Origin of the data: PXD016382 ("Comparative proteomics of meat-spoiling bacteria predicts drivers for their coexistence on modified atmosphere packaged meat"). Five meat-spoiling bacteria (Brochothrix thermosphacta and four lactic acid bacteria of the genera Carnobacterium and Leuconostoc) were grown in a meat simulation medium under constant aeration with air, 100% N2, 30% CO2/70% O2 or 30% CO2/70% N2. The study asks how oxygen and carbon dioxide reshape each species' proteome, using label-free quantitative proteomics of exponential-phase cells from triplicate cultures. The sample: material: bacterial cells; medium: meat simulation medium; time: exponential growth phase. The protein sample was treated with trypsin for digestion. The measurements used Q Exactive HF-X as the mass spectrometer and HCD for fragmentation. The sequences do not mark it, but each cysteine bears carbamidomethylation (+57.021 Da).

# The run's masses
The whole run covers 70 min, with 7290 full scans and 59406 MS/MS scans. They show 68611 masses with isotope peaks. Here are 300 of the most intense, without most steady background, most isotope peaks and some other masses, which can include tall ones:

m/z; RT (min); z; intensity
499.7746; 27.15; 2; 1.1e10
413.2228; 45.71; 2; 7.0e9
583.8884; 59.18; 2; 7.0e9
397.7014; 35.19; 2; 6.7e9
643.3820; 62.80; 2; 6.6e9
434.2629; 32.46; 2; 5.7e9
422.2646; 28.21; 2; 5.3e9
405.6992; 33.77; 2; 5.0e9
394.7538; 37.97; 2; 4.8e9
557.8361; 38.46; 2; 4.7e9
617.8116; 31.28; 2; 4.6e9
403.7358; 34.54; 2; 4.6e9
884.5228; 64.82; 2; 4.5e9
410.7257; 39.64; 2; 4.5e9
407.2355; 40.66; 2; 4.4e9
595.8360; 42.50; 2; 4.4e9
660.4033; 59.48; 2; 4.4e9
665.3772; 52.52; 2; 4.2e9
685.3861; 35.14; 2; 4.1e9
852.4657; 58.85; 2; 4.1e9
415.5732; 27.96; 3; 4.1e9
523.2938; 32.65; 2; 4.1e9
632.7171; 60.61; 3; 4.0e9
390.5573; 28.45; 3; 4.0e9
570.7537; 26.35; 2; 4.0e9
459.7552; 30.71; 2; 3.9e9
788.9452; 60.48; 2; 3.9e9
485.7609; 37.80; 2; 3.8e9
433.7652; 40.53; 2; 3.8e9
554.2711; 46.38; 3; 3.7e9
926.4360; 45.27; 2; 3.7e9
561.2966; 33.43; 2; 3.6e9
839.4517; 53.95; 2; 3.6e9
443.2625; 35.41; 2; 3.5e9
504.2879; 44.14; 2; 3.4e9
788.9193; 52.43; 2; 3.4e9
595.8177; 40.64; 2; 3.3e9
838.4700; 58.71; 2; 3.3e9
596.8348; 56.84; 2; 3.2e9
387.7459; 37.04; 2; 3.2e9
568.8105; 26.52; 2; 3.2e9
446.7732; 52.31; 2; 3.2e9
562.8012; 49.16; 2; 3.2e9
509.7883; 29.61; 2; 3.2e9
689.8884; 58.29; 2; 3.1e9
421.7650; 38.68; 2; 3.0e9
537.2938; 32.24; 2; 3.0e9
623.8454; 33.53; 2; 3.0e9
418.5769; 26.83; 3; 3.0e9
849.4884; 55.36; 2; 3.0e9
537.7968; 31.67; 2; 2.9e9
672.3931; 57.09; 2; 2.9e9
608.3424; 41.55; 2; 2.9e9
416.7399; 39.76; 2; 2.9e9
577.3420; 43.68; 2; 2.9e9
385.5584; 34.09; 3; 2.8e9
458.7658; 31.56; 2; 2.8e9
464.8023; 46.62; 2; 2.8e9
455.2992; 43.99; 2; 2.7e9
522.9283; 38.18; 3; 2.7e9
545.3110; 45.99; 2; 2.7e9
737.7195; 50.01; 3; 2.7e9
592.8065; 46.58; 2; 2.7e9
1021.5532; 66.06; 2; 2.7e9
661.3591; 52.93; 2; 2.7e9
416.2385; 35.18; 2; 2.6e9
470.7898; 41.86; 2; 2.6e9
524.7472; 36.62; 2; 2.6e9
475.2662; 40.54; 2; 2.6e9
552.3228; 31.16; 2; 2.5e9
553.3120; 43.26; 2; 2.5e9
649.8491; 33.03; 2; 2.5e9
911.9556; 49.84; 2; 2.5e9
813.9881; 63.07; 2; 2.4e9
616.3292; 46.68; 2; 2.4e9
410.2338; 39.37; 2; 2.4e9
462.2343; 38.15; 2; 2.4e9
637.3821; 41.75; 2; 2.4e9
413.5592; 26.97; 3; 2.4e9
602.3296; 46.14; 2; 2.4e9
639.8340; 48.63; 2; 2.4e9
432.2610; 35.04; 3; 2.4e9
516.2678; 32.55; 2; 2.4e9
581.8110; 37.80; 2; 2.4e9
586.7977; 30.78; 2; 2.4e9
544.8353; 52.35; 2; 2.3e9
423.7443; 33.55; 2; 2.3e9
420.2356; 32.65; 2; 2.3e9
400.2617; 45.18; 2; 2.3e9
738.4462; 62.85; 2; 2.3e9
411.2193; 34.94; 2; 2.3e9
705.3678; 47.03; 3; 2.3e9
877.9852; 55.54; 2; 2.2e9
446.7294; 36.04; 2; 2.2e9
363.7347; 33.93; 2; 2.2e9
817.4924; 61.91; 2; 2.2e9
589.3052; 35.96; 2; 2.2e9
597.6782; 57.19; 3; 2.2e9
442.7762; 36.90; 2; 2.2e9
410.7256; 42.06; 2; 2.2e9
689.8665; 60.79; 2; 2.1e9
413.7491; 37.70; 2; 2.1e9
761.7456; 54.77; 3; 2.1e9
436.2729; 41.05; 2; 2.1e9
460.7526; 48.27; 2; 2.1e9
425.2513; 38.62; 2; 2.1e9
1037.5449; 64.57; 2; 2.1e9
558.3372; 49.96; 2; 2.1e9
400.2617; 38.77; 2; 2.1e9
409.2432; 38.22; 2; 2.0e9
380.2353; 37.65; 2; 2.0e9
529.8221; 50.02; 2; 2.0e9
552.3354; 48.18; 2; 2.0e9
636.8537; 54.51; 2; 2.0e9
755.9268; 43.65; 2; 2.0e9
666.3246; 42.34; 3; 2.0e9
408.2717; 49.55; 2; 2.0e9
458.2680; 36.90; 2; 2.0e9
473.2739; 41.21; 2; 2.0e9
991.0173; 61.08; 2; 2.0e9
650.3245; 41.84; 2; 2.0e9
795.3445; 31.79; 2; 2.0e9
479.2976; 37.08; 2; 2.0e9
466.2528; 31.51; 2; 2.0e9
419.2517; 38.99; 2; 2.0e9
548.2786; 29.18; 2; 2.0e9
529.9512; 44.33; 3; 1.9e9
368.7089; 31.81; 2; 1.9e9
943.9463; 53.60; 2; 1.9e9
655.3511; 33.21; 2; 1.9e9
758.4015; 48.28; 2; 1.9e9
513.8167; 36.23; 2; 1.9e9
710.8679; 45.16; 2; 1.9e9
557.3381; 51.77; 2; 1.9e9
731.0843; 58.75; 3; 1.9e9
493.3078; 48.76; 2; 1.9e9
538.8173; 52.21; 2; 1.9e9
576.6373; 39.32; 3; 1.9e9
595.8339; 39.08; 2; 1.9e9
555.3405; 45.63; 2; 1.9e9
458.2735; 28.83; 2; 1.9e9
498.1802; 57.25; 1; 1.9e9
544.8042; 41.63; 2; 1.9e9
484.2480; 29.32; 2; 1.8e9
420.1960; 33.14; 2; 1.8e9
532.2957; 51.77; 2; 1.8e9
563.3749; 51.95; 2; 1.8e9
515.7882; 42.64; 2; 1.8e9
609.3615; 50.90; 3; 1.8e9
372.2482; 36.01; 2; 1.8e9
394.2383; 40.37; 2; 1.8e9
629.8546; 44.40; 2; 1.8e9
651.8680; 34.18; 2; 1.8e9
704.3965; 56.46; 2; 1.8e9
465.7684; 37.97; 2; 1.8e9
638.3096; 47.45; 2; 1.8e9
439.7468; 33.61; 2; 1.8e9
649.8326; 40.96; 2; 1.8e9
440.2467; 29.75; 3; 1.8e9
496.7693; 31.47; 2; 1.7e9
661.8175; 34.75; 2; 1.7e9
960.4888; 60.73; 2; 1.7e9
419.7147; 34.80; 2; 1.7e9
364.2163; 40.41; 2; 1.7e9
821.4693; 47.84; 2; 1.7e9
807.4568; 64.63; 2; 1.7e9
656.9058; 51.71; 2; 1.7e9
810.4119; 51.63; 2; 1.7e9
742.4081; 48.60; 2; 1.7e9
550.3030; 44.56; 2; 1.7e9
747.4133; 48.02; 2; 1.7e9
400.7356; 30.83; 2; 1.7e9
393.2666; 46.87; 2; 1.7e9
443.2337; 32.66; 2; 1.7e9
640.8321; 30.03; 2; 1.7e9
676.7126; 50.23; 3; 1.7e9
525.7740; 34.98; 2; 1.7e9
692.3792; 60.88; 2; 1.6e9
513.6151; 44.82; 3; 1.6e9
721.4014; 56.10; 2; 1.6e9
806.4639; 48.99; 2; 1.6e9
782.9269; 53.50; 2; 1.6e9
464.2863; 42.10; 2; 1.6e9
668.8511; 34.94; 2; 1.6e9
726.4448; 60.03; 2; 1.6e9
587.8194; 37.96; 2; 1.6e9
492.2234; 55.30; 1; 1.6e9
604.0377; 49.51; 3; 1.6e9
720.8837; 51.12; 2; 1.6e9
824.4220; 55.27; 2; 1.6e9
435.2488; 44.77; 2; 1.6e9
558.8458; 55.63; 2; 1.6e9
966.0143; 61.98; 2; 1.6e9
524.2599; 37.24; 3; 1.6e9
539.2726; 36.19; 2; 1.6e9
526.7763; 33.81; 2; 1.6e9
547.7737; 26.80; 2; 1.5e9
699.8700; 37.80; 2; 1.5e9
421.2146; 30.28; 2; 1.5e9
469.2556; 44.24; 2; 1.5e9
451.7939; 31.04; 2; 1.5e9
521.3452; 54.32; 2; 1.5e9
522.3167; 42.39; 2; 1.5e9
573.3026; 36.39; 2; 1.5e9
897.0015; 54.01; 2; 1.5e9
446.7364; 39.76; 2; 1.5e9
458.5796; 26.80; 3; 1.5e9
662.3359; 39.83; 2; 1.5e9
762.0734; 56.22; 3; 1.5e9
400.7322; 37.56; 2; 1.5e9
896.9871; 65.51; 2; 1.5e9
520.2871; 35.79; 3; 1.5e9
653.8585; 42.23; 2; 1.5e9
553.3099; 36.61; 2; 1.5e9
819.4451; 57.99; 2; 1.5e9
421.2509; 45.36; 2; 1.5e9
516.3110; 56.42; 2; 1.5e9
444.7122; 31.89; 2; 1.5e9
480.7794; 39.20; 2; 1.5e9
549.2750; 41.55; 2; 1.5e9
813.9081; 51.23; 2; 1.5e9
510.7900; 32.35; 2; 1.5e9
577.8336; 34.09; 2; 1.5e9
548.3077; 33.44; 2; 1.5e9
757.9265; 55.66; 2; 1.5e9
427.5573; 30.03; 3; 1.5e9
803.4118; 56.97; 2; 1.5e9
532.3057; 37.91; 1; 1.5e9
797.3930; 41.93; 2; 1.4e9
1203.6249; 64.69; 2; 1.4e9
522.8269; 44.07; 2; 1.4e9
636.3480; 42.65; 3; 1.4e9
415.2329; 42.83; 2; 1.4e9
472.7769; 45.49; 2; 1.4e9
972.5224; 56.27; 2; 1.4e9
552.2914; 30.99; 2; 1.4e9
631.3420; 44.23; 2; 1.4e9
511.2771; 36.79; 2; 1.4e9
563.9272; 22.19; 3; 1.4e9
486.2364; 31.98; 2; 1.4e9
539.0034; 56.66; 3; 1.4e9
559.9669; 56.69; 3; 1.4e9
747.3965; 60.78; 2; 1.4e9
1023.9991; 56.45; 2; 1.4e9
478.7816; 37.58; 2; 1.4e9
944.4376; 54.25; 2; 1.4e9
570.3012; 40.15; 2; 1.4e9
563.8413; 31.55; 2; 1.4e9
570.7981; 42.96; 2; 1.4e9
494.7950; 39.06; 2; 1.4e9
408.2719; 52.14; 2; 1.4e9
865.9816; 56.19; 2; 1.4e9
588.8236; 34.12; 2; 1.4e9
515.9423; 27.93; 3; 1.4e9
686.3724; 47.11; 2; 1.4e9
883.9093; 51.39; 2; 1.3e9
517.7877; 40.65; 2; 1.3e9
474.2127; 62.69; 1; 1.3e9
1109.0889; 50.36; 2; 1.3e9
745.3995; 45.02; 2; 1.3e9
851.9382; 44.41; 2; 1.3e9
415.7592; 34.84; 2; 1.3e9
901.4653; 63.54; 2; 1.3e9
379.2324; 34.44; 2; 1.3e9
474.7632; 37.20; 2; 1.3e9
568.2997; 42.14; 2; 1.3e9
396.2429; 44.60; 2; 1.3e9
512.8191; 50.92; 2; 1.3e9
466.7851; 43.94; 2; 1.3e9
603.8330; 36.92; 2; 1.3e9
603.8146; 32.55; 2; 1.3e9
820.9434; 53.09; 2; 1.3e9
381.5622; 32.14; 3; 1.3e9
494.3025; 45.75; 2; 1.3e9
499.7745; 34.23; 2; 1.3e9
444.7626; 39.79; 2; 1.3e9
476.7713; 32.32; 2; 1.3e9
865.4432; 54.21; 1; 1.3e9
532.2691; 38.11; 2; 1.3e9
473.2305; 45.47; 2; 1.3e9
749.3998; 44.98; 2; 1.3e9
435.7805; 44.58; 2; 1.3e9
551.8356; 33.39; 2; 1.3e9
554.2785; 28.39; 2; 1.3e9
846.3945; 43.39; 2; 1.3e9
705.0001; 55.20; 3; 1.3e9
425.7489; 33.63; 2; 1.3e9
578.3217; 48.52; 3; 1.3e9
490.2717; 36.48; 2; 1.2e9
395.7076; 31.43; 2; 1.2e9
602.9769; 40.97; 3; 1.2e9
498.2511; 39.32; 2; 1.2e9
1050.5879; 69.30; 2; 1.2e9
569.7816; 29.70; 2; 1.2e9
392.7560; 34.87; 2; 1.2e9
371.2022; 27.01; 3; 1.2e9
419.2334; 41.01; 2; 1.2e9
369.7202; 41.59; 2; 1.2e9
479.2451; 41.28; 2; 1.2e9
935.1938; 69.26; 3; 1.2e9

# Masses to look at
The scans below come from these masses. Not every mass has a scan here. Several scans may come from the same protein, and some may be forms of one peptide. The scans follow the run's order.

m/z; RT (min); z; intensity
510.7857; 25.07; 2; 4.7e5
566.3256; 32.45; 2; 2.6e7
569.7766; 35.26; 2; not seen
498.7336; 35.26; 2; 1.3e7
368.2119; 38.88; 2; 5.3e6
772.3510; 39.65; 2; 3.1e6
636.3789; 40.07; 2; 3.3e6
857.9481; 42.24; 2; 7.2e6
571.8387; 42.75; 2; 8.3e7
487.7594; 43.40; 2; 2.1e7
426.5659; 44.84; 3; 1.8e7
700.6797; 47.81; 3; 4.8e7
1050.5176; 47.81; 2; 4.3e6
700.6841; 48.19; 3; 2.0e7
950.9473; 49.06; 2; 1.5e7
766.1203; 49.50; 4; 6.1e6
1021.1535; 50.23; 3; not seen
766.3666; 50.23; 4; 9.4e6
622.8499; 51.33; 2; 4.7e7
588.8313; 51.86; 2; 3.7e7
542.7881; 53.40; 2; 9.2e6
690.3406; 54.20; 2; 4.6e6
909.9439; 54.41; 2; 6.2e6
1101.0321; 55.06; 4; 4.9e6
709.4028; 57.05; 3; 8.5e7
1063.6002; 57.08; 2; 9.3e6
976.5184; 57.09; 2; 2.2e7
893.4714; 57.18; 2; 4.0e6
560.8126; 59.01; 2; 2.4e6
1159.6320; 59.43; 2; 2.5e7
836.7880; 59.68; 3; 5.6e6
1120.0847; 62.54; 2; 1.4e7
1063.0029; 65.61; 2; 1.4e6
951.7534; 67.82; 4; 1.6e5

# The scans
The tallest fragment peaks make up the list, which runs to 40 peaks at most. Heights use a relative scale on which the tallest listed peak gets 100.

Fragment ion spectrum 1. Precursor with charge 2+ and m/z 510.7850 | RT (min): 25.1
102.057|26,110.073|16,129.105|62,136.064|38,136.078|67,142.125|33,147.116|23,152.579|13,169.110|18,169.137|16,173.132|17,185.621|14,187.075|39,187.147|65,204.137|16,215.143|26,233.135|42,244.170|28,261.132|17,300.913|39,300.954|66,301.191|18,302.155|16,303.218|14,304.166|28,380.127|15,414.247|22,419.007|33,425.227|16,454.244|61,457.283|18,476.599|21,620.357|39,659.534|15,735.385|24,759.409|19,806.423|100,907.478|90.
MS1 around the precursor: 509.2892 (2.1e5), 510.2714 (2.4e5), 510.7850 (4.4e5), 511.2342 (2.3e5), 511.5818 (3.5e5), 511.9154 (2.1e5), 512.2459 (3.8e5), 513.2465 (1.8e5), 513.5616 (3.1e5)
Peak labels:
147.116,y1
204.137,y2
301.191,y3
620.357,y5
735.385,y6
806.423,y7
907.478,y8
454.244,y8^2
215.143,b2
129.105,y1-H2O
187.147,a2
187.075,internal AD
136.078,Imm-Y
Rank 1: ITADRYPGK (prob. 0.99)
Source protein: Putative ABC transporter permease (BTBSAS_40042, A0A2X0QXU9)

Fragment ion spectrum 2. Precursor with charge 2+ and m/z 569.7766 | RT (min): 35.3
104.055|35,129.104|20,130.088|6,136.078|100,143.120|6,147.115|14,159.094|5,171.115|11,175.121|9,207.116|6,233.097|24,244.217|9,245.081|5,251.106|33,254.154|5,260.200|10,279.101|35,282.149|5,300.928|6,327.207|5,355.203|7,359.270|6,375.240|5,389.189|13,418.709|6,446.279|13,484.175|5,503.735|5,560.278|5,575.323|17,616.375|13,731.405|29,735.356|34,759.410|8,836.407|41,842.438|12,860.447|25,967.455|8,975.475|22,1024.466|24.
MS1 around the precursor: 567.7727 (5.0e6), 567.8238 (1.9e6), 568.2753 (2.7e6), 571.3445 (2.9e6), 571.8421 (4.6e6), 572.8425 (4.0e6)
Peak labels:
147.115,y1
260.200,y2
359.270,y3
616.375,y6
731.405,y7
860.447,y8
975.475,y9
279.101,b2
129.104,y1-H2O
130.088,y1-NH3
842.438,y8-H2O
251.106,a2
245.081,internal DE
136.078,Imm-Y
Rank 1: YDEN(+0.98)GAEVLK (prob. 0.99)
Source protein: Putative ABC transporter permease (BTBSAS_40042, A0A2X0QXU9)

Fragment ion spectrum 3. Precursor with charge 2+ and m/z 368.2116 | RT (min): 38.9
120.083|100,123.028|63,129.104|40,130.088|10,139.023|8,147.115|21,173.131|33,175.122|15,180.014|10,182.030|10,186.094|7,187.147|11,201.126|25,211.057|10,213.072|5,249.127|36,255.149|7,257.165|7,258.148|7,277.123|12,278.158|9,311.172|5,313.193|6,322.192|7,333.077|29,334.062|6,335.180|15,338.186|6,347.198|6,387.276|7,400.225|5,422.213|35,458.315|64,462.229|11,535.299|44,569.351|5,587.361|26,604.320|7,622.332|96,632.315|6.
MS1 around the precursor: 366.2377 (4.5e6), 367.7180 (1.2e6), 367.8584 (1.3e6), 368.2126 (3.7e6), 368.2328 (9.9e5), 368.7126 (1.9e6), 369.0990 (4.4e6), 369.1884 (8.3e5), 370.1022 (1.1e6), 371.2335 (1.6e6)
Peak labels:
147.115,y1
278.158,y2
335.180,y3
422.213,y4
535.299,y5
622.332,y6
201.126,b2
129.104,y1-H2O
130.088,y1-NH3
604.320,y6-H2O
173.131,a2
258.148,internal LSG
Rank 1: LSLSGMK (prob. 0.99)
Source protein: Putative ABC transporter permease (BTBSAS_40042, A0A2X0QXU9)

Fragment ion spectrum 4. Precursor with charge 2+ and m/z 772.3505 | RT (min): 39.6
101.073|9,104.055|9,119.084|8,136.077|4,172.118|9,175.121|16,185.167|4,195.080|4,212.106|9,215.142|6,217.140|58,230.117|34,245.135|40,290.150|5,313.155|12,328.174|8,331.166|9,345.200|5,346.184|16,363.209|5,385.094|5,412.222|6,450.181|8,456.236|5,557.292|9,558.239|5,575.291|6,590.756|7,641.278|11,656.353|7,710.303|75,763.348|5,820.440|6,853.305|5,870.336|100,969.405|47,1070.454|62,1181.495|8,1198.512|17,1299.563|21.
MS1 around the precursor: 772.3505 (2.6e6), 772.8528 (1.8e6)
Peak labels:
175.121,y1
290.150,y2
450.181,y3
710.303,y5
870.336,y6
969.405,y7
1070.454,y8
1198.512,y9
1299.563,y10
245.135,b2
346.184,b3
575.291,b5
853.305,y6-NH3
1181.495,y9-NH3
590.756,y9-H2O^2
641.278,y10-H2O^2
328.174,b3-H2O
456.236,b4-H2O
656.353,b6-H2O
217.140,a2
763.348,parent-H2O^2
212.106,internal TQ-H2O
215.142,internal LT
230.117,internal TQ
313.155,internal TQT-H2O
331.166,internal TQT
101.073,Imm-Q
104.055,Imm-M
136.077,Imm-Y
Rank 1: MLTQTVCPYCDR (prob. 0.99)
Source protein: Glutaredoxin (BTBSAS_140013, A0A1D2K7X3)

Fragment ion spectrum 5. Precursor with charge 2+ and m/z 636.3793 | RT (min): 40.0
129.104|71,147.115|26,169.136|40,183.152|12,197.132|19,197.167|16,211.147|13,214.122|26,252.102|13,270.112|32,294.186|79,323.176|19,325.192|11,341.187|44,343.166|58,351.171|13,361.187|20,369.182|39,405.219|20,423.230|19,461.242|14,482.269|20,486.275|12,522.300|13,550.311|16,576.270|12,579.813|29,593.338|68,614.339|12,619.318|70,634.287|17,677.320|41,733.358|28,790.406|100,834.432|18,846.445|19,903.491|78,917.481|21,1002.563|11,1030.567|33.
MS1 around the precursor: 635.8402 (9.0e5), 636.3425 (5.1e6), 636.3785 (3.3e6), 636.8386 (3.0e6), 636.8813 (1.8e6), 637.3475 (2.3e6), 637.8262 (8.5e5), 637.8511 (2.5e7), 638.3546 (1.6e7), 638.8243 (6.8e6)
Peak labels:
361.187,y3
634.287,y6
733.358,y7
846.445,y8
917.481,y9
1030.567,y10
Rank 1: KILAIVASN(+0.98)GER (prob. 0.90)
Source protein: Cysteine synthase (cysK, A0A1D2L0I8)

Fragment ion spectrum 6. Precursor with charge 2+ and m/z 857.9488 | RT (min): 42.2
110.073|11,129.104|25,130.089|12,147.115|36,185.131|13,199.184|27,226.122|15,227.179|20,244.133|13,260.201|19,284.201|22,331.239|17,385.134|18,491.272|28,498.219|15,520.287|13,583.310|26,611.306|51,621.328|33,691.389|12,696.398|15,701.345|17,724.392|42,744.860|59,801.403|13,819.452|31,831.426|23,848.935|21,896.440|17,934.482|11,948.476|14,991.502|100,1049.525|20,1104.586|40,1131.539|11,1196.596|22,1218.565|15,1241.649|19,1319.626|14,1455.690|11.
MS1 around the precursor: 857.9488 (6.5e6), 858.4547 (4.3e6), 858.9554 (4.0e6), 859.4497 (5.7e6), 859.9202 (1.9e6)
Peak labels: none
Rank 1: unknown

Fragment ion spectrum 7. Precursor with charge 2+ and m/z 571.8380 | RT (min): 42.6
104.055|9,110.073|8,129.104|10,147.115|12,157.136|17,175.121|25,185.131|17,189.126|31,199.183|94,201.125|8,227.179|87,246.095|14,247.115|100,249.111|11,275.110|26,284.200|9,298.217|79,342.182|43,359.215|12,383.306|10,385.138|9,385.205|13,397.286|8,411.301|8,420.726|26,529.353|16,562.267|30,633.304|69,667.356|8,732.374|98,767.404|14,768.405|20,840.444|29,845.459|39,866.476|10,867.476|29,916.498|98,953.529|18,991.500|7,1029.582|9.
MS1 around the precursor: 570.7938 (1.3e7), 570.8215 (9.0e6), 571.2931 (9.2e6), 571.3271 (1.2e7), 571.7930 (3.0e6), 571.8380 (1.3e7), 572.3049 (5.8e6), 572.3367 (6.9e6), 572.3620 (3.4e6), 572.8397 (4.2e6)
Peak labels:
175.121,y1
562.267,y5
633.304,y6
732.374,y7
845.459,y8
916.498,y9
1029.582,y10
227.179,b2
298.217,b3
411.301,b4
199.183,a2
383.306,a4
157.136,internal LA-CO
185.131,internal LA
284.200,internal AIV
397.286,internal LAIV
Rank 1: ILAIVASNGER (prob. 0.99)
Source protein: Cysteine synthase (cysK, A0A1D2L0I8)

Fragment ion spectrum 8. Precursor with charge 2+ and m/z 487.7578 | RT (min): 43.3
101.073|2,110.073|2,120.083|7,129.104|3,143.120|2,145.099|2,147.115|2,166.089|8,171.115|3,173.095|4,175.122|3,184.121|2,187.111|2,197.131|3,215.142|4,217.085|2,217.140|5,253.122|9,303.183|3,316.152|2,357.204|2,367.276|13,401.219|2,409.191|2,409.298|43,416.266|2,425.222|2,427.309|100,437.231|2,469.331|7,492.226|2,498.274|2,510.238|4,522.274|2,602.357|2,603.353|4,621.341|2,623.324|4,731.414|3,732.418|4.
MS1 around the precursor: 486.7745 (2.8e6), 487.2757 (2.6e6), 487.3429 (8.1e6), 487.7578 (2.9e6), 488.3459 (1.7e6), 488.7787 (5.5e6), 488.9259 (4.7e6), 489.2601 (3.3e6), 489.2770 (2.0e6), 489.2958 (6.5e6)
Peak labels:
166.089,y1
253.122,y2
437.231,y8^2
510.238,b5
623.324,b6
492.226,b5-H2O
171.115,a2
110.073,Imm-H
120.083,Imm-F
Rank 1: TPSSHIVSF (prob. 0.80)
Source protein: GntR family transcriptional regulator (BTBSAS_10168, A0A1D2KX73), if the peptide is right

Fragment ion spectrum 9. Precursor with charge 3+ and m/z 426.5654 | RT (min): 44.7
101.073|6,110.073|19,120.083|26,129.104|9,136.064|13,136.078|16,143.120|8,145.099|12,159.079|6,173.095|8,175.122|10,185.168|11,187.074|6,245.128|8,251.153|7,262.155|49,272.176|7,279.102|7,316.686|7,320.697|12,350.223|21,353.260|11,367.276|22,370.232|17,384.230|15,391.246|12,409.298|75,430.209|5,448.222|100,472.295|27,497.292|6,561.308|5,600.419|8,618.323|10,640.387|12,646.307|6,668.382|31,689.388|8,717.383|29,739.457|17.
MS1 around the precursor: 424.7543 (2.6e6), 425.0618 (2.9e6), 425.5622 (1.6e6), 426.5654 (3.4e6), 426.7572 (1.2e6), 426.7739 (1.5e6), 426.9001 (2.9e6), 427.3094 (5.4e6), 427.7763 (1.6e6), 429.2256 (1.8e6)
Peak labels:
175.122,y1
262.155,y2
448.222,y4
561.308,y5
618.323,y6
350.223,b3
497.292,b4
717.383,b6
245.128,y2-NH3
430.209,y4-H2O
185.168,a2
689.388,a6
159.079,internal GE-CO
187.074,internal GE
251.153,internal LH
110.073,Imm-H
120.083,Imm-F
136.078,Imm-Y
Rank 1: VLHFYGIGESR (prob. 0.99)
Source protein: Putative competence-damage inducible protein (cinA, A0A1D2L7N7)

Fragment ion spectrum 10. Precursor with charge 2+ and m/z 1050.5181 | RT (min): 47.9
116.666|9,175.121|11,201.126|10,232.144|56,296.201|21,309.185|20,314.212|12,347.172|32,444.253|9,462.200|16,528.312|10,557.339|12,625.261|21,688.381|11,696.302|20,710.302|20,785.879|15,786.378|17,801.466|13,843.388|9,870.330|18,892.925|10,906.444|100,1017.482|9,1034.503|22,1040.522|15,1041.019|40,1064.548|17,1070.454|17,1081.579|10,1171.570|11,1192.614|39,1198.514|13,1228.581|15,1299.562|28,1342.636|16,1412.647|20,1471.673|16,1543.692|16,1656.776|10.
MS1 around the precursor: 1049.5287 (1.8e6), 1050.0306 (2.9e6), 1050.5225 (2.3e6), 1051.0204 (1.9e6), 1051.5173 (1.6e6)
Compared with scan 4, this peptide measures about 556.34 Da heavier. The peaks in common include that scan's y1, y5, y6, y8, y9 and y10. Moved by the same mass: scan 4's b2 to 801.466 (b7 here).
Peak labels:
175.121,y1
710.302,y5
870.330,y6
1070.454,y8
1198.514,y9
1299.562,y10
1412.647,y11
1543.692,y12
1656.776,y13
444.253,b4
557.339,b5
688.381,b6
801.466,b7
Rank 1: SKEVLMLTQTVCPYCDR (prob. 0.99)
Source protein: Glutaredoxin (BTBSAS_140013, A0A1D2K7X3)

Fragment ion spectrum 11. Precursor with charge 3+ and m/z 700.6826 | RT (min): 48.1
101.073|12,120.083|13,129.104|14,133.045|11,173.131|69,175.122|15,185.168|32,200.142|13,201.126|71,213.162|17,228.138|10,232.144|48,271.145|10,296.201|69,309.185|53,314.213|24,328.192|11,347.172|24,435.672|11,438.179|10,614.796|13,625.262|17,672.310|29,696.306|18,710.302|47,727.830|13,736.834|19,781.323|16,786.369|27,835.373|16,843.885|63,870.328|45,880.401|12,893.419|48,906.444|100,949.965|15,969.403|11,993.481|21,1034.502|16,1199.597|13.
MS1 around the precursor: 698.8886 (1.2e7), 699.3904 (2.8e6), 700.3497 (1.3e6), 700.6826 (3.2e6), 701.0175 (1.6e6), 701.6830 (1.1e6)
Same neutral mass as scan 10, in a different charge state and at about the same time. Recurring here: scan 10's y1, y5 and y6.
Peak labels:
175.122,y1
710.302,y5
870.328,y6
435.672,y6^2
969.403,y7
101.073,Imm-Q
133.045,Imm-C(cam)
Rank 1: SKEVLMLTQTVCPYCDR (prob. 0.90)
Source protein: Glutaredoxin (BTBSAS_140013, A0A1D2K7X3)

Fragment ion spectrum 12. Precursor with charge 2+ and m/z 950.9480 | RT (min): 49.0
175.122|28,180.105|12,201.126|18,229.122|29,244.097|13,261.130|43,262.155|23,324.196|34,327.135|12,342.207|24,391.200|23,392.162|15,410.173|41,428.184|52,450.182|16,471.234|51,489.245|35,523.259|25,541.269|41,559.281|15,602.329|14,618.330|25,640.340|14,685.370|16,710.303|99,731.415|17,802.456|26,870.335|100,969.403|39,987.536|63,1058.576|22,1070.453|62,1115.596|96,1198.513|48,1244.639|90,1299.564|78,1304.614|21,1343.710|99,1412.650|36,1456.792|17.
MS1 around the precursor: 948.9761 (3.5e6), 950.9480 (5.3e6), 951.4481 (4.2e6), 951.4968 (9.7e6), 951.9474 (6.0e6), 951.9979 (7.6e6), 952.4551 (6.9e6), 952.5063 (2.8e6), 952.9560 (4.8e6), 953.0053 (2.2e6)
Compared with scan 10, this peptide measures about 199.14 Da lighter. The peaks in common include scan 10's y1, y5, y6, y8, y9, y10 and y11. Shifted by that mass: that scan's b6 to 489.245 (b4 here), b7 to 602.329 (b5 here).
Peak labels:
175.122,y1
450.182,y3
710.303,y5
870.335,y6
969.403,y7
1070.453,y8
1198.513,y9
1299.564,y10
1412.650,y11
229.122,b2
342.207,b3
489.245,b4
602.329,b5
324.196,b3-H2O
471.234,b4-H2O
685.370,b6-H2O
201.126,a2
261.130,internal LM(+15.99)
Rank 1: EVLM(+15.99)LTQTVCPYCDR (prob. 0.99)
Source protein: Glutaredoxin (BTBSAS_140013, A0A1D2K7X3)
Probable co-eluting peptide: ENTTIVEGAGQALNIESR (2+), giving b2 244.097, y2 262.155, y3 391.200, b5 559.281, y5 618.330, y6 731.415, y7 802.456, y9 987.536, y10 1058.576, y11 1115.596, y12 1244.639, y13 1343.710, y14 1456.792

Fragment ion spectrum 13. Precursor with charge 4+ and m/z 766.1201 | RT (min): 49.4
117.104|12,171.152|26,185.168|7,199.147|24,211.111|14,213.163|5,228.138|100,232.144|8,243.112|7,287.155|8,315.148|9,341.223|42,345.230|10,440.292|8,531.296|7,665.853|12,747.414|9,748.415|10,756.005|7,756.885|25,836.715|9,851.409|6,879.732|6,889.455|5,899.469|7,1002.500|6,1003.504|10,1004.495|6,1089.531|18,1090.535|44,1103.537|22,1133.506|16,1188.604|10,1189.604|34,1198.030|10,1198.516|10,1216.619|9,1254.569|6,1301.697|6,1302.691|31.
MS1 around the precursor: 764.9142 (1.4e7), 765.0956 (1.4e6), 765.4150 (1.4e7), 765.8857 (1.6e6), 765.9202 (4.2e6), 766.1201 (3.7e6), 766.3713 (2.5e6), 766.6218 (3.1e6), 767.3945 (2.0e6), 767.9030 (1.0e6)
Peak labels:
851.409,y13^2
1133.506,y18^2
756.005,y18^3
1198.030,y19^2
1254.569,y20^2
836.715,y20^3
199.147,b2
171.152,a2
Rank 1: VVLNGALEGDYNDHIEFINREDDEER (prob. 0.60)
Source protein: Glutaredoxin (BTBSAS_140013, A0A1D2K7X3), if the peptide is right

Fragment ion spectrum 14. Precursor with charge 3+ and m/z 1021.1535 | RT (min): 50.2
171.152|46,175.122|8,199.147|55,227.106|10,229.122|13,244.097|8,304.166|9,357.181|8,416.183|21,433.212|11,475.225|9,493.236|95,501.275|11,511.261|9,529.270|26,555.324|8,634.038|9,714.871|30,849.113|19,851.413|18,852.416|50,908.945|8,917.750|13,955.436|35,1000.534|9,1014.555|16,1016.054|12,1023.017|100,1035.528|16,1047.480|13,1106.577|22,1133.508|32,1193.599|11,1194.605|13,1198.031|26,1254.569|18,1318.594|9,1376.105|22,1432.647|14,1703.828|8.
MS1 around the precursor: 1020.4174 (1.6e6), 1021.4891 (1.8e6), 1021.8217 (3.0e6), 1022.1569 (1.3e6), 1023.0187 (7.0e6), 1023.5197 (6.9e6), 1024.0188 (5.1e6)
Peak labels:
175.122,y1
304.166,y2
433.212,y3
851.413,y13^2
1047.480,y16^2
1133.508,y18^2
1198.031,y19^2
1254.569,y20^2
1318.594,y22^2
199.147,b2
416.183,y3-NH3
171.152,a2
Rank 1: VVLNGALEGDYNDHIEFINREDDEER (prob. 0.90)
Source protein: Glutaredoxin (BTBSAS_140013, A0A1D2K7X3)

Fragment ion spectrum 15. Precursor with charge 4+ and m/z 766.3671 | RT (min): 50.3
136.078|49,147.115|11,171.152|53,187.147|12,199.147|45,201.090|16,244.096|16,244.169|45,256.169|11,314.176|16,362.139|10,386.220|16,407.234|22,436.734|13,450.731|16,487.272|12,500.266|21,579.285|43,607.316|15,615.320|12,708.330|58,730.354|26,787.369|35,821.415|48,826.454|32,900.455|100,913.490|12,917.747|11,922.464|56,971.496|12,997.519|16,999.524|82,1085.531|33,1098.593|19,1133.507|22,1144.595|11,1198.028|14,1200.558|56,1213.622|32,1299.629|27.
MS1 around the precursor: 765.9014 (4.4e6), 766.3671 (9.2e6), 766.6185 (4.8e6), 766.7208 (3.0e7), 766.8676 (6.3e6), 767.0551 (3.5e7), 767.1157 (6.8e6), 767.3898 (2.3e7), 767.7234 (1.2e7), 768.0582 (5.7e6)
Compared with scan 14, this peptide measures about 1.00 Da heavier. Recurring here: scan 14's b2, y18^2 and y19^2.
Peak labels:
1133.507,y18^2
1198.028,y19^2
917.747,y23^3
199.147,b2
171.152,a2
244.096,internal N(+0.98)GA
314.176,internal ALE
136.078,Imm-Y
Rank 1: VVLN(+0.98)GALEGDYNDHIEFINREDDEER (prob. 0.50)
Source protein: Glutaredoxin (BTBSAS_140013, A0A1D2K7X3), if the peptide is right

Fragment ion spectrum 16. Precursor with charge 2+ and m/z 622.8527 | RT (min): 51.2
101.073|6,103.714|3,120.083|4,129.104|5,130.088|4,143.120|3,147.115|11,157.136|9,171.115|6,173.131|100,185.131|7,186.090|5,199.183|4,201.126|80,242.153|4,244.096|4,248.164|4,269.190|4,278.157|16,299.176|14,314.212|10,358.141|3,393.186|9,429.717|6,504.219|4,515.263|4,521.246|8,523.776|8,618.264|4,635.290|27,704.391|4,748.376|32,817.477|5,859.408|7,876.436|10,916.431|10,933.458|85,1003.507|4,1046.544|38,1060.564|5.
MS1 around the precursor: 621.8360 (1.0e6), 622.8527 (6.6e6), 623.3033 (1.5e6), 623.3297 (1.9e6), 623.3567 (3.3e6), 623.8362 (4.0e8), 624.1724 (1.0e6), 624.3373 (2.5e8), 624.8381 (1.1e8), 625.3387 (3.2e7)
Peak labels:
147.115,y1
248.164,y2
704.391,y6
817.477,y7
1060.564,y9
185.131,b2
129.104,y1-H2O
130.088,y1-NH3
157.136,a2
101.073,Imm-Q
Rank 1: LADQLDDLITK (prob. 0.90)
Source protein: Putative competence-damage inducible protein (cinA, A0A1D2L7N7)
Probable co-eluting peptide: SLLGQLNQDMK (2+), giving b2 201.126, y2 278.157, b3 314.212, y3 393.186, y4 521.246, y5 635.290, y6 748.376, y7 876.436, y8 933.458, y9 1046.544

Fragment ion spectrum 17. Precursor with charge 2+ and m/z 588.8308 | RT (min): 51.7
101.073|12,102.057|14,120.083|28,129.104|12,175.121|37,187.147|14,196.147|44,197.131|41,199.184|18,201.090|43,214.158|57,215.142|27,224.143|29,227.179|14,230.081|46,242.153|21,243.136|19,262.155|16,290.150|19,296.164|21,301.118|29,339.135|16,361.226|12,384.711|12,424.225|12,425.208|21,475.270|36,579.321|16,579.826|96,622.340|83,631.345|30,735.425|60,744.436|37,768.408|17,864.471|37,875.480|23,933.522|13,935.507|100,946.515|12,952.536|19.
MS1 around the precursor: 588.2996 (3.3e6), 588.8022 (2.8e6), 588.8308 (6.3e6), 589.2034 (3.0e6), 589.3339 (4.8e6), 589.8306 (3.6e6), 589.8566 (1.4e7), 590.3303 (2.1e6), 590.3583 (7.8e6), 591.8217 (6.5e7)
Peak labels:
175.121,y1
262.155,y2
361.226,y3
475.270,y4
622.340,y5
735.425,y6
864.471,y7
935.507,y8
242.153,b2
224.143,b2-H2O
296.164,b3-NH3
424.225,b4-H2O
425.208,b4-NH3
101.073,a1
214.158,a2
579.826,parent-H2O^2
201.090,internal AE
215.142,internal EL-CO
243.136,internal EL
102.057,Imm-E
120.083,Imm-F
Rank 1: QLAELFNVSR (prob. 0.99)
Source protein: GntR family transcriptional regulator (BTBSAS_10168, A0A1D2KX73)

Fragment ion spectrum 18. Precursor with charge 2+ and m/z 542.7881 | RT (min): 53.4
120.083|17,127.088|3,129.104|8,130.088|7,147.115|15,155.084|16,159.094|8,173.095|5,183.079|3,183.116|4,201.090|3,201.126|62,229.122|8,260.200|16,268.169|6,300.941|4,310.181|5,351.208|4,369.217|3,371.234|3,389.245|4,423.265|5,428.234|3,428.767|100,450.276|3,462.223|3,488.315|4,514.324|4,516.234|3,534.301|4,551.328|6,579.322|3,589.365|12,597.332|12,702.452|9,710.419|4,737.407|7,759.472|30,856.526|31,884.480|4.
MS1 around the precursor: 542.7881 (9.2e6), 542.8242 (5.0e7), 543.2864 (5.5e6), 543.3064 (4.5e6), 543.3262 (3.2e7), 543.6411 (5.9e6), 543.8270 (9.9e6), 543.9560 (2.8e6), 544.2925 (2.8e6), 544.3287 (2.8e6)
Peak labels:
147.115,y1
310.181,y2
423.265,y3
551.328,y4
737.407,y5
884.480,y6
201.090,b2
129.104,y1-H2O
130.088,y1-NH3
534.301,y4-NH3
183.079,b2-H2O
516.234,b4-H2O
173.095,a2
428.234,internal WQL
462.223,internal FWQ
120.083,Imm-F
159.094,Imm-W
Rank 1: EAFWQLYK (prob. 0.90)
Source protein: Putative competence-damage inducible protein (cinA, A0A1D2L7N7)

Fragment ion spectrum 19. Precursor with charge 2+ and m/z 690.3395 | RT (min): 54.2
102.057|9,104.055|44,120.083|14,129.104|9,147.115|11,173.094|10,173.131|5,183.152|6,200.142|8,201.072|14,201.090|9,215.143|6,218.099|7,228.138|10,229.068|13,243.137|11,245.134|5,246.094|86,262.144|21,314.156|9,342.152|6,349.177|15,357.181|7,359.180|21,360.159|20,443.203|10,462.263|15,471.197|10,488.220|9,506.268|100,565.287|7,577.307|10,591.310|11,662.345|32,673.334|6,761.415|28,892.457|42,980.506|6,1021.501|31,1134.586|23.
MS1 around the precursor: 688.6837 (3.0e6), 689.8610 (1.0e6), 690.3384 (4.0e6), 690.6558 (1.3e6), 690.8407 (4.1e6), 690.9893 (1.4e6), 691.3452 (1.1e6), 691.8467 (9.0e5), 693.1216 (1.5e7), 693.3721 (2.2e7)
Peak labels:
147.115,y1
262.144,y2
349.177,y3
462.263,y4
591.310,y5
662.345,y6
761.415,y7
892.457,y8
1021.501,y9
1134.586,y10
246.094,b2
359.180,b3
488.220,b4
129.104,y1-H2O
229.068,b2-NH3
342.152,b3-NH3
471.197,b4-NH3
218.099,a2
173.094,internal AE-CO
200.142,internal NL-CO
201.090,internal AE
215.143,internal LE-CO
228.138,internal NL
243.137,internal LE
357.181,internal NLE
102.057,Imm-E
104.055,Imm-M
Rank 1: MNLEMVAELSDK (prob. 0.99)
Source protein: phosphoenolpyruvate--glycerone phosphotransferase (dhaM, A0A1D2K391)

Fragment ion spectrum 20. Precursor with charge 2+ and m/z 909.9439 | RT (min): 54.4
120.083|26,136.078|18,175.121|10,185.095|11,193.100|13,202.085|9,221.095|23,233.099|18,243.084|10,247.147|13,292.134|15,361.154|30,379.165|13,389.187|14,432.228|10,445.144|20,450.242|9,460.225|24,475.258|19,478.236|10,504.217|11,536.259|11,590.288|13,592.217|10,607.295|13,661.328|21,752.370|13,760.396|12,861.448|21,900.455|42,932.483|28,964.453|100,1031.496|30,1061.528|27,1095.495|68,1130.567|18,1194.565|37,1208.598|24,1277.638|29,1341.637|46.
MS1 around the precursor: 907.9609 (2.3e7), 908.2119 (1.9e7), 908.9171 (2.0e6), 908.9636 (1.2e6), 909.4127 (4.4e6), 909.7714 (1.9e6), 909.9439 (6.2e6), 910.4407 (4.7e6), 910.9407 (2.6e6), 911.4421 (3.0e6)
Peak labels:
175.121,y1
752.370,y6
964.453,y8
1095.495,y9
1194.565,y10
1341.637,y11
221.095,b2
292.134,b3
379.165,b4
478.236,b5
900.455,y8-CH4SO
1031.496,y9-CH4SO
1130.567,y10-CH4SO
1277.638,y11-CH4SO
361.154,b4-H2O
460.225,b5-H2O
607.295,b6-H2O
193.100,a2
450.242,a5
247.147,internal VF
120.083,Imm-F
136.078,Imm-Y
Rank 1: GYASVFVMPDTM(+15.99)SIER (prob. 0.90)
Source protein: Cysteine synthase (cysK, A0A1D2L0I8)

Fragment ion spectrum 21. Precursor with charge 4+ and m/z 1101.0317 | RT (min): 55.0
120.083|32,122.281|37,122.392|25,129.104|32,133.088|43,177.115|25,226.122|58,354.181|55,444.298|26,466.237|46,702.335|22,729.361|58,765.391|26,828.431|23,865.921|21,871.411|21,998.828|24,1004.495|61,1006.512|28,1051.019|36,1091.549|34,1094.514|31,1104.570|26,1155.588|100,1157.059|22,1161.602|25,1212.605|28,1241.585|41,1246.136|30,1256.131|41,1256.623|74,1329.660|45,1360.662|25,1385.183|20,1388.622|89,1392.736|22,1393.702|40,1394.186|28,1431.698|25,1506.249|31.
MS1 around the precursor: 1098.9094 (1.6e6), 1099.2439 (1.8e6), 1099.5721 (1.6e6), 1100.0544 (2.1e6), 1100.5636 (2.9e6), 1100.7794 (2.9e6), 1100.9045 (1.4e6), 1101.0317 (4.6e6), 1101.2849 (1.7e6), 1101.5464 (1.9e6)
Peak labels:
466.237,y4
765.391,y7
1104.570,y10
1161.602,y11
865.921,y16^2
1006.512,y19^2
1155.588,y22^2
1212.605,y23^2
1256.131,y24^2
1329.660,y25^2
1393.702,y26^2
1506.249,y28^2
1004.495,y28^3
1094.514,b10
1241.585,b11
1388.622,b12
871.411,b15^2
129.104,y1-H2O
1385.183,y26-NH3^2
226.122,internal PQ
354.181,internal PQQ
702.335,internal PQQFSN
120.083,Imm-F
1256.623,y24^2 13C
Rank 1: AKELSETDGYFM(+15.99)PQQFSNPSNPAIHETTTGPEILADFGDK as its M+2 isotope (prob. 0.90)
Source protein: Cysteine synthase (cysK, A0A1D2L0I8)

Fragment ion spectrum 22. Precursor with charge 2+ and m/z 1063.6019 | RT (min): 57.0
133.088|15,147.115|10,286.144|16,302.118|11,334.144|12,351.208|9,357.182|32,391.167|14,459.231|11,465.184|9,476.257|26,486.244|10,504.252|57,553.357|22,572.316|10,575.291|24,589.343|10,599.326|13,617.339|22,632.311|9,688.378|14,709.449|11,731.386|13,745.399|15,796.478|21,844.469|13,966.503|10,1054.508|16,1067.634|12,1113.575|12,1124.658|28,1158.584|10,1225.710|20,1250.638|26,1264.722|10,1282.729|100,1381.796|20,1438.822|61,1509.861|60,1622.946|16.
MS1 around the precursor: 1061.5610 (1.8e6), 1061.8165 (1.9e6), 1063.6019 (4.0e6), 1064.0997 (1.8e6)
Peak labels:
147.115,y1
553.357,y5
709.449,y7
796.478,y8
1067.634,y11
1124.658,y12
1225.710,y13
1282.729,y14
1381.796,y15
1438.822,y16
1509.861,y17
1622.946,y18
286.144,b3
357.182,b4
504.252,b5
617.339,b6
688.378,b7
745.399,b8
844.469,b9
1264.722,y14-H2O
486.244,b5-H2O
599.326,b6-H2O
476.257,a5
589.343,a6
334.144,internal DAF
Rank 1: GLDAFIAGVGTGGTISGVGHVLK (prob. 0.99)
Source protein: Cysteine synthase (cysK, A0A1D2L0I8)

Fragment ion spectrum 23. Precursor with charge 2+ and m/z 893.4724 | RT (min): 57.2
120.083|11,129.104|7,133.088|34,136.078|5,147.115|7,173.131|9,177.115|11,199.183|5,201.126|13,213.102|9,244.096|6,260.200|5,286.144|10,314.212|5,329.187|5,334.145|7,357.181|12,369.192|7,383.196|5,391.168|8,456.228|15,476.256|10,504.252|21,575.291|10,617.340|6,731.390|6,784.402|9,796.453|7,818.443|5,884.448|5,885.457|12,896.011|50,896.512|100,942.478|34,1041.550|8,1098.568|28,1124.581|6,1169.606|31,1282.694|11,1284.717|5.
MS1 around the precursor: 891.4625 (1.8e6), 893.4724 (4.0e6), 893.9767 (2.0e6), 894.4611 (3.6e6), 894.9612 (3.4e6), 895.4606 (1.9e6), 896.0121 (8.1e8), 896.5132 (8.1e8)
Compared with scan 22, this peptide measures about 340.26 Da lighter. The peaks in common include that scan's b3, b4, b5 and b6. Moved by the same mass: that scan's y5 to 213.102 (y2 here), y7 to 369.192 (y4 here), y8 to 456.228 (y5 here), y12 to 784.402 (y9 here), y13 to 885.457 (y10 here).
Peak labels:
213.102,y2
369.192,y4
456.228,y5
784.402,y9
885.457,y10
942.478,y11
1041.550,y12
1098.568,y13
1169.606,y14
1282.694,y15
286.144,b3
357.181,b4
504.252,b5
617.340,b6
329.187,a4
476.256,a5
173.131,internal IS-CO
201.126,internal IS
334.145,internal DAF
120.083,Imm-F
Rank 1: GLDAFIAGVGTGGTISGVGH (prob. 0.99)
Source protein: Cysteine synthase (cysK, A0A1D2L0I8)

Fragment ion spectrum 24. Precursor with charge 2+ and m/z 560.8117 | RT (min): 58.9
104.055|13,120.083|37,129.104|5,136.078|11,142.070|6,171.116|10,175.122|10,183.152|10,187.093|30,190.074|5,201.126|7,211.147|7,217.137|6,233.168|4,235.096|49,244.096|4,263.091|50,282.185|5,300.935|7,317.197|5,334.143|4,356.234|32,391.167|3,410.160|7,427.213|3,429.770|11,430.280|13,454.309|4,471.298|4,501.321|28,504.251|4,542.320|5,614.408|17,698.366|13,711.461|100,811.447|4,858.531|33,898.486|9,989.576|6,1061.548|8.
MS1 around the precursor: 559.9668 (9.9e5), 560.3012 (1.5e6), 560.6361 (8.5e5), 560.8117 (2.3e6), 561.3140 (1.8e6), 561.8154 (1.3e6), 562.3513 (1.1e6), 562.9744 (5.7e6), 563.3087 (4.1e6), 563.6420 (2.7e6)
Peak labels:
175.122,y1
317.197,y3
430.280,y4
501.321,y5
614.408,y6
711.461,y7
356.234,y7^2
858.531,y8
429.770,y8^2
989.576,y9
263.091,b2
410.160,b3
235.096,a2
183.152,internal PL-CO
211.147,internal PL
282.185,internal PLA
104.055,Imm-M
120.083,Imm-F
Rank 1: MMFPLAIAAR (prob. 0.99)
Source protein: ABC transporter permease (oppB, A0A1D2K328)

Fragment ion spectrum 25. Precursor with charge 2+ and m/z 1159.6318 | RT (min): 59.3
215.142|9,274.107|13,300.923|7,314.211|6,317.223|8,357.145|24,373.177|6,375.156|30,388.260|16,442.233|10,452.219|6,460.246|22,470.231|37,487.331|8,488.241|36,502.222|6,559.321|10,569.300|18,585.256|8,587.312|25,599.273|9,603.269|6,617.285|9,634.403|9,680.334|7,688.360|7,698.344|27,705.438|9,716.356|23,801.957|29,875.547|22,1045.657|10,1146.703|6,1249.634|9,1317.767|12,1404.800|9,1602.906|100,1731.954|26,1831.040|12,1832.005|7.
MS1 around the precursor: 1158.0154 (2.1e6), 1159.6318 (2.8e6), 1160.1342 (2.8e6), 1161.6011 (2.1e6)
Peak labels:
317.223,y3
388.260,y4
487.331,y5
634.403,y6
705.438,y7
875.547,y9
1045.657,y11
1146.703,y12
1317.767,y14
1404.800,y15
1602.906,y17
801.957,y17^2
1731.954,y18
274.107,b3
375.156,b4
488.241,b5
587.312,b6
716.356,b7
357.145,b4-H2O
470.231,b5-H2O
569.300,b6-H2O
698.344,b7-H2O
460.246,a5
688.360,a7
215.142,internal TI
314.211,internal TIV
Rank 1: TGDTIVEPTSGNTGIGLAFVAAVK (prob. 0.99)
Source protein: Cysteine synthase (cysK, A0A1D2L0I8)

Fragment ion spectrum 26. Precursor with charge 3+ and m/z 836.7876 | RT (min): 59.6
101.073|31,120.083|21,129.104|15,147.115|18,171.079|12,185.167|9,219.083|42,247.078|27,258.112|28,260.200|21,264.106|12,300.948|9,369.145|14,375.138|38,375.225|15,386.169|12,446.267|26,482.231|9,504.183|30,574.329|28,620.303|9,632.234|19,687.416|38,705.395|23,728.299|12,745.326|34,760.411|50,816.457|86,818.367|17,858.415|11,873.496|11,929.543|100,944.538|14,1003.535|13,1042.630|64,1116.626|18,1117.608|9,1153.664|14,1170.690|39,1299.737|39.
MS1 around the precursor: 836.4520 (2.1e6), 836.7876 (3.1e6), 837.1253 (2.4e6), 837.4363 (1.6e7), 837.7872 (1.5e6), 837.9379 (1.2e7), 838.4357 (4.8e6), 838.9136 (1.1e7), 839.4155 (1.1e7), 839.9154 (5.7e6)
Peak labels:
147.115,y1
760.411,y7
873.496,y8
944.538,y9
1003.535,b9
1116.626,b10
129.104,y1-H2O
120.083,Imm-F
Rank 1: IRYGDSTPILFETAAIPMNIASK (prob. 0.90)
Source protein: GntR family transcriptional regulator (BTBSAS_10168, A0A1D2KX73)
Probable co-eluting peptide: DMQEQLIELQADLK (2+), giving b2 247.078, y2 260.200, b3 375.138, y4 446.267, b4 504.183, y5 574.329, y6 687.416, b6 745.326, y7 816.457, b7 858.415, y8 929.543, y9 1042.630, y10 1170.690, y11 1299.737

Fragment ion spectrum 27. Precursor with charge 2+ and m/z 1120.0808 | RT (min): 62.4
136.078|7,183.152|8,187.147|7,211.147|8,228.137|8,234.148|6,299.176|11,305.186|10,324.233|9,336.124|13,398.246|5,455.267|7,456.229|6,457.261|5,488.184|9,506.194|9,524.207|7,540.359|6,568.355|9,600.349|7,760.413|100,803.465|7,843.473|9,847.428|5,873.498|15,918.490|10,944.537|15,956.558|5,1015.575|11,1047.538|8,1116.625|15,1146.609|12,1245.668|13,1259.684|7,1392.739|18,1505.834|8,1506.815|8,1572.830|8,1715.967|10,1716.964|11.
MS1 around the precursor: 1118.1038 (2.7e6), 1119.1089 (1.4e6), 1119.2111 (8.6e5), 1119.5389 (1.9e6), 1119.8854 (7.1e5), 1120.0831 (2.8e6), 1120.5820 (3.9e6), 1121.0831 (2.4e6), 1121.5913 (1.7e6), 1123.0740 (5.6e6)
Against scan 26, the neutral mass is about 269.19 Da lighter. Shared peaks include scan 26's y7, y8 and y9. Moved by the same mass: that scan's b10 to 847.428 (b8 here).
Peak labels:
234.148,y2
305.186,y3
760.413,y7
873.498,y8
944.537,y9
1015.575,y10
1116.625,y11
1245.668,y12
1392.739,y13
1505.834,y14
1715.967,y16
336.124,b3
524.207,b5
847.428,b8
506.194,b5-H2O
183.152,internal PI-CO
211.147,internal PI
228.137,internal NI
299.176,internal NIA
324.233,internal PIL
600.349,internal PILFE
136.078,Imm-Y
1716.964,y16 13C
Rank 1: YGDSTPILFETAAIPMNIASK (prob. 0.99)
Source protein: GntR family transcriptional regulator (BTBSAS_10168, A0A1D2KX73)

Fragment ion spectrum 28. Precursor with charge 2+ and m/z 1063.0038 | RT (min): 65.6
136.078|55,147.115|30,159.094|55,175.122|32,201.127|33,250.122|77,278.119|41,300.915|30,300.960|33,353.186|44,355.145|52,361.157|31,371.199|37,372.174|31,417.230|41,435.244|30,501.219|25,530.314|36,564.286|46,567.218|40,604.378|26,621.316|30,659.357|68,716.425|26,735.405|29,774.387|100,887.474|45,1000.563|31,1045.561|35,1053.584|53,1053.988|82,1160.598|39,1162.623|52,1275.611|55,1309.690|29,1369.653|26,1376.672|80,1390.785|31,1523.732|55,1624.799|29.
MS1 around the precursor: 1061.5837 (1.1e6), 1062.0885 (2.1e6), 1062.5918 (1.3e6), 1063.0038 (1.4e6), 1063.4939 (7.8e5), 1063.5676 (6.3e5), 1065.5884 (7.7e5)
Peak labels:
175.122,y1
417.230,y3
530.314,y4
659.357,y5
774.387,y6
887.474,y7
1000.563,y8
1160.598,y9
1275.611,y10
1376.672,y11
1523.732,y12
1624.799,y13
372.174,b3
501.219,b4
355.145,b3-NH3
159.094,Imm-W
Rank 1: QGWETFTDCLIDELNQR (prob. 0.99)
Source protein: Uracil-DNA glycosylase (ung, A0A1D2LID3)

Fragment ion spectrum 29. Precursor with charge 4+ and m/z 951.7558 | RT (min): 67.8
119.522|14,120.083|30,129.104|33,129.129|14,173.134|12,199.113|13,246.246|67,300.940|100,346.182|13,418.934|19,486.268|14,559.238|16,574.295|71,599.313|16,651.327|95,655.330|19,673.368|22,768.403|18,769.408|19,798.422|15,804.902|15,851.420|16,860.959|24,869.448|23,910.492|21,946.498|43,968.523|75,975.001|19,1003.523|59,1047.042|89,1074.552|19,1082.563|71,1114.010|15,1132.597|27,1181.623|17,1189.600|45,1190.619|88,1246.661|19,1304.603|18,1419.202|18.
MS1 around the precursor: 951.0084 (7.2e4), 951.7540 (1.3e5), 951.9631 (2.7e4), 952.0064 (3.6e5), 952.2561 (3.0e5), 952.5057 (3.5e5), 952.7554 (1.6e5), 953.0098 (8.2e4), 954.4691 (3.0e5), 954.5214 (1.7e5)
Peak labels:
651.327,y5
1190.619,y10
860.959,y15^2
910.492,y16^2
975.001,y17^2
1003.523,y18^2
1047.042,y19^2
1082.563,y20^2
1189.600,y22^2
768.403,b6
869.448,b7
968.523,b8
129.104,y1-H2O
199.113,b2-NH3
346.182,internal PTF
574.295,internal PTFID
673.368,internal PTFIDV
120.083,Imm-F
Rank 1: SKYEFLTVPTFIDVASGEVLSDSKPDTIIPFMEK (prob. 0.90)
Source protein: Glutaredoxin (BTBSAS_140013, A0A1D2K7X3)

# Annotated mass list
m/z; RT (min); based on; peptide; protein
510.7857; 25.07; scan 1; ITADRYPGK; Putative ABC transporter permease (A0A2X0QXU9)
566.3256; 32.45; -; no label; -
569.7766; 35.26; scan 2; YDEN(+0.98)GAEVLK; Putative ABC transporter permease (A0A2X0QXU9)
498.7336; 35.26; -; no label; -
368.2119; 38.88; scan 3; LSLSGMK; Putative ABC transporter permease (A0A2X0QXU9)
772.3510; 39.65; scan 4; MLTQTVCPYCDR; Glutaredoxin (A0A1D2K7X3)
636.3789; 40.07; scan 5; KILAIVASN(+0.98)GER; cysK
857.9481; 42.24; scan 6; no label; -
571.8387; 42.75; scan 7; ILAIVASNGER; cysK
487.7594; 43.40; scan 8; TPSSHIVSF (uncertain); GntR family transcriptional regulator (A0A1D2KX73), if the peptide is right
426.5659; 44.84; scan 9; VLHFYGIGESR; cinA
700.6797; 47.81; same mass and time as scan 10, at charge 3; SKEVLMLTQTVCPYCDR; Glutaredoxin (A0A1D2K7X3)
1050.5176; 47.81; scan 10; SKEVLMLTQTVCPYCDR; Glutaredoxin (A0A1D2K7X3)
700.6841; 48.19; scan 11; SKEVLMLTQTVCPYCDR; Glutaredoxin (A0A1D2K7X3)
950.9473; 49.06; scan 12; EVLM(+15.99)LTQTVCPYCDR; Glutaredoxin (A0A1D2K7X3)
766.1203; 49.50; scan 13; VVLNGALEGDYNDHIEFINREDDEER (uncertain); Glutaredoxin (A0A1D2K7X3), if the peptide is right
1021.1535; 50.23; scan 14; VVLNGALEGDYNDHIEFINREDDEER; Glutaredoxin (A0A1D2K7X3)
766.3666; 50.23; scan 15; VVLN(+0.98)GALEGDYNDHIEFINREDDEER (uncertain); Glutaredoxin (A0A1D2K7X3), if the peptide is right
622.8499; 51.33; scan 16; LADQLDDLITK; cinA
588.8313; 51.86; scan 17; QLAELFNVSR; GntR family transcriptional regulator (A0A1D2KX73)
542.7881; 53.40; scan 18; EAFWQLYK; cinA
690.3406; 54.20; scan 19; MNLEMVAELSDK; dhaM
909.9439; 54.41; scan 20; GYASVFVMPDTM(+15.99)SIER; cysK
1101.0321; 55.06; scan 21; AKELSETDGYFM(+15.99)PQQFSNPSNPAIHETTTGPEILADFGDK as its M+2 isotope; cysK
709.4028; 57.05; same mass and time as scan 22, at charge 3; GLDAFIAGVGTGGTISGVGHVLK; cysK
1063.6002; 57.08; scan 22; GLDAFIAGVGTGGTISGVGHVLK; cysK
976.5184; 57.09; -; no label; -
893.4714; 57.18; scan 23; GLDAFIAGVGTGGTISGVGH; cysK
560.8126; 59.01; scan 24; MMFPLAIAAR; oppB
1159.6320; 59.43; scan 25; TGDTIVEPTSGNTGIGLAFVAAVK; cysK
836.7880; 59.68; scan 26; IRYGDSTPILFETAAIPMNIASK; GntR family transcriptional regulator (A0A1D2KX73)
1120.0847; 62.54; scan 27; YGDSTPILFETAAIPMNIASK; GntR family transcriptional regulator (A0A1D2KX73)
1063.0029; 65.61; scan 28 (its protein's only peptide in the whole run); QGWETFTDCLIDELNQR; ung (rests on one peptide)
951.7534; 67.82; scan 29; SKYEFLTVPTFIDVASGEVLSDSKPDTIIPFMEK; Glutaredoxin (A0A1D2K7X3)

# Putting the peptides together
- Scans 1, 2 and 3: 3 peptides of Putative ABC transporter permease (BTBSAS_40042, A0A2X0QXU9). These scans cover residues 5-11, 371-380 and 452-460 of its 603 residues.
- Scans 4, 10, 11, 12, 14 and 29: 5 peptides of Glutaredoxin (BTBSAS_140013, A0A1D2K7X3). These scans cover residues 2-18, 21-46 and 52-85 of its 89 residues. Scans 13 and 15 may belong here too.
- Scans 5, 7, 20, 21, 22, 23 and 25: 7 peptides of Cysteine synthase (cysK, A0A1D2L0I8). These scans cover residues 63-102, 129-191 and 286-297 of its 310 residues.
- Scans 9, 16 and 18: 3 peptides of Putative competence-damage inducible protein (cinA, A0A1D2L7N7). These scans cover residues 182-203 and 400-407 of its 418 residues.
- Scans 17, 26 and 27: 3 peptides of GntR family transcriptional regulator (BTBSAS_10168, A0A1D2KX73). These scans cover residues 38-47 and 133-155 of its 241 residues. Scan 8 may belong here too.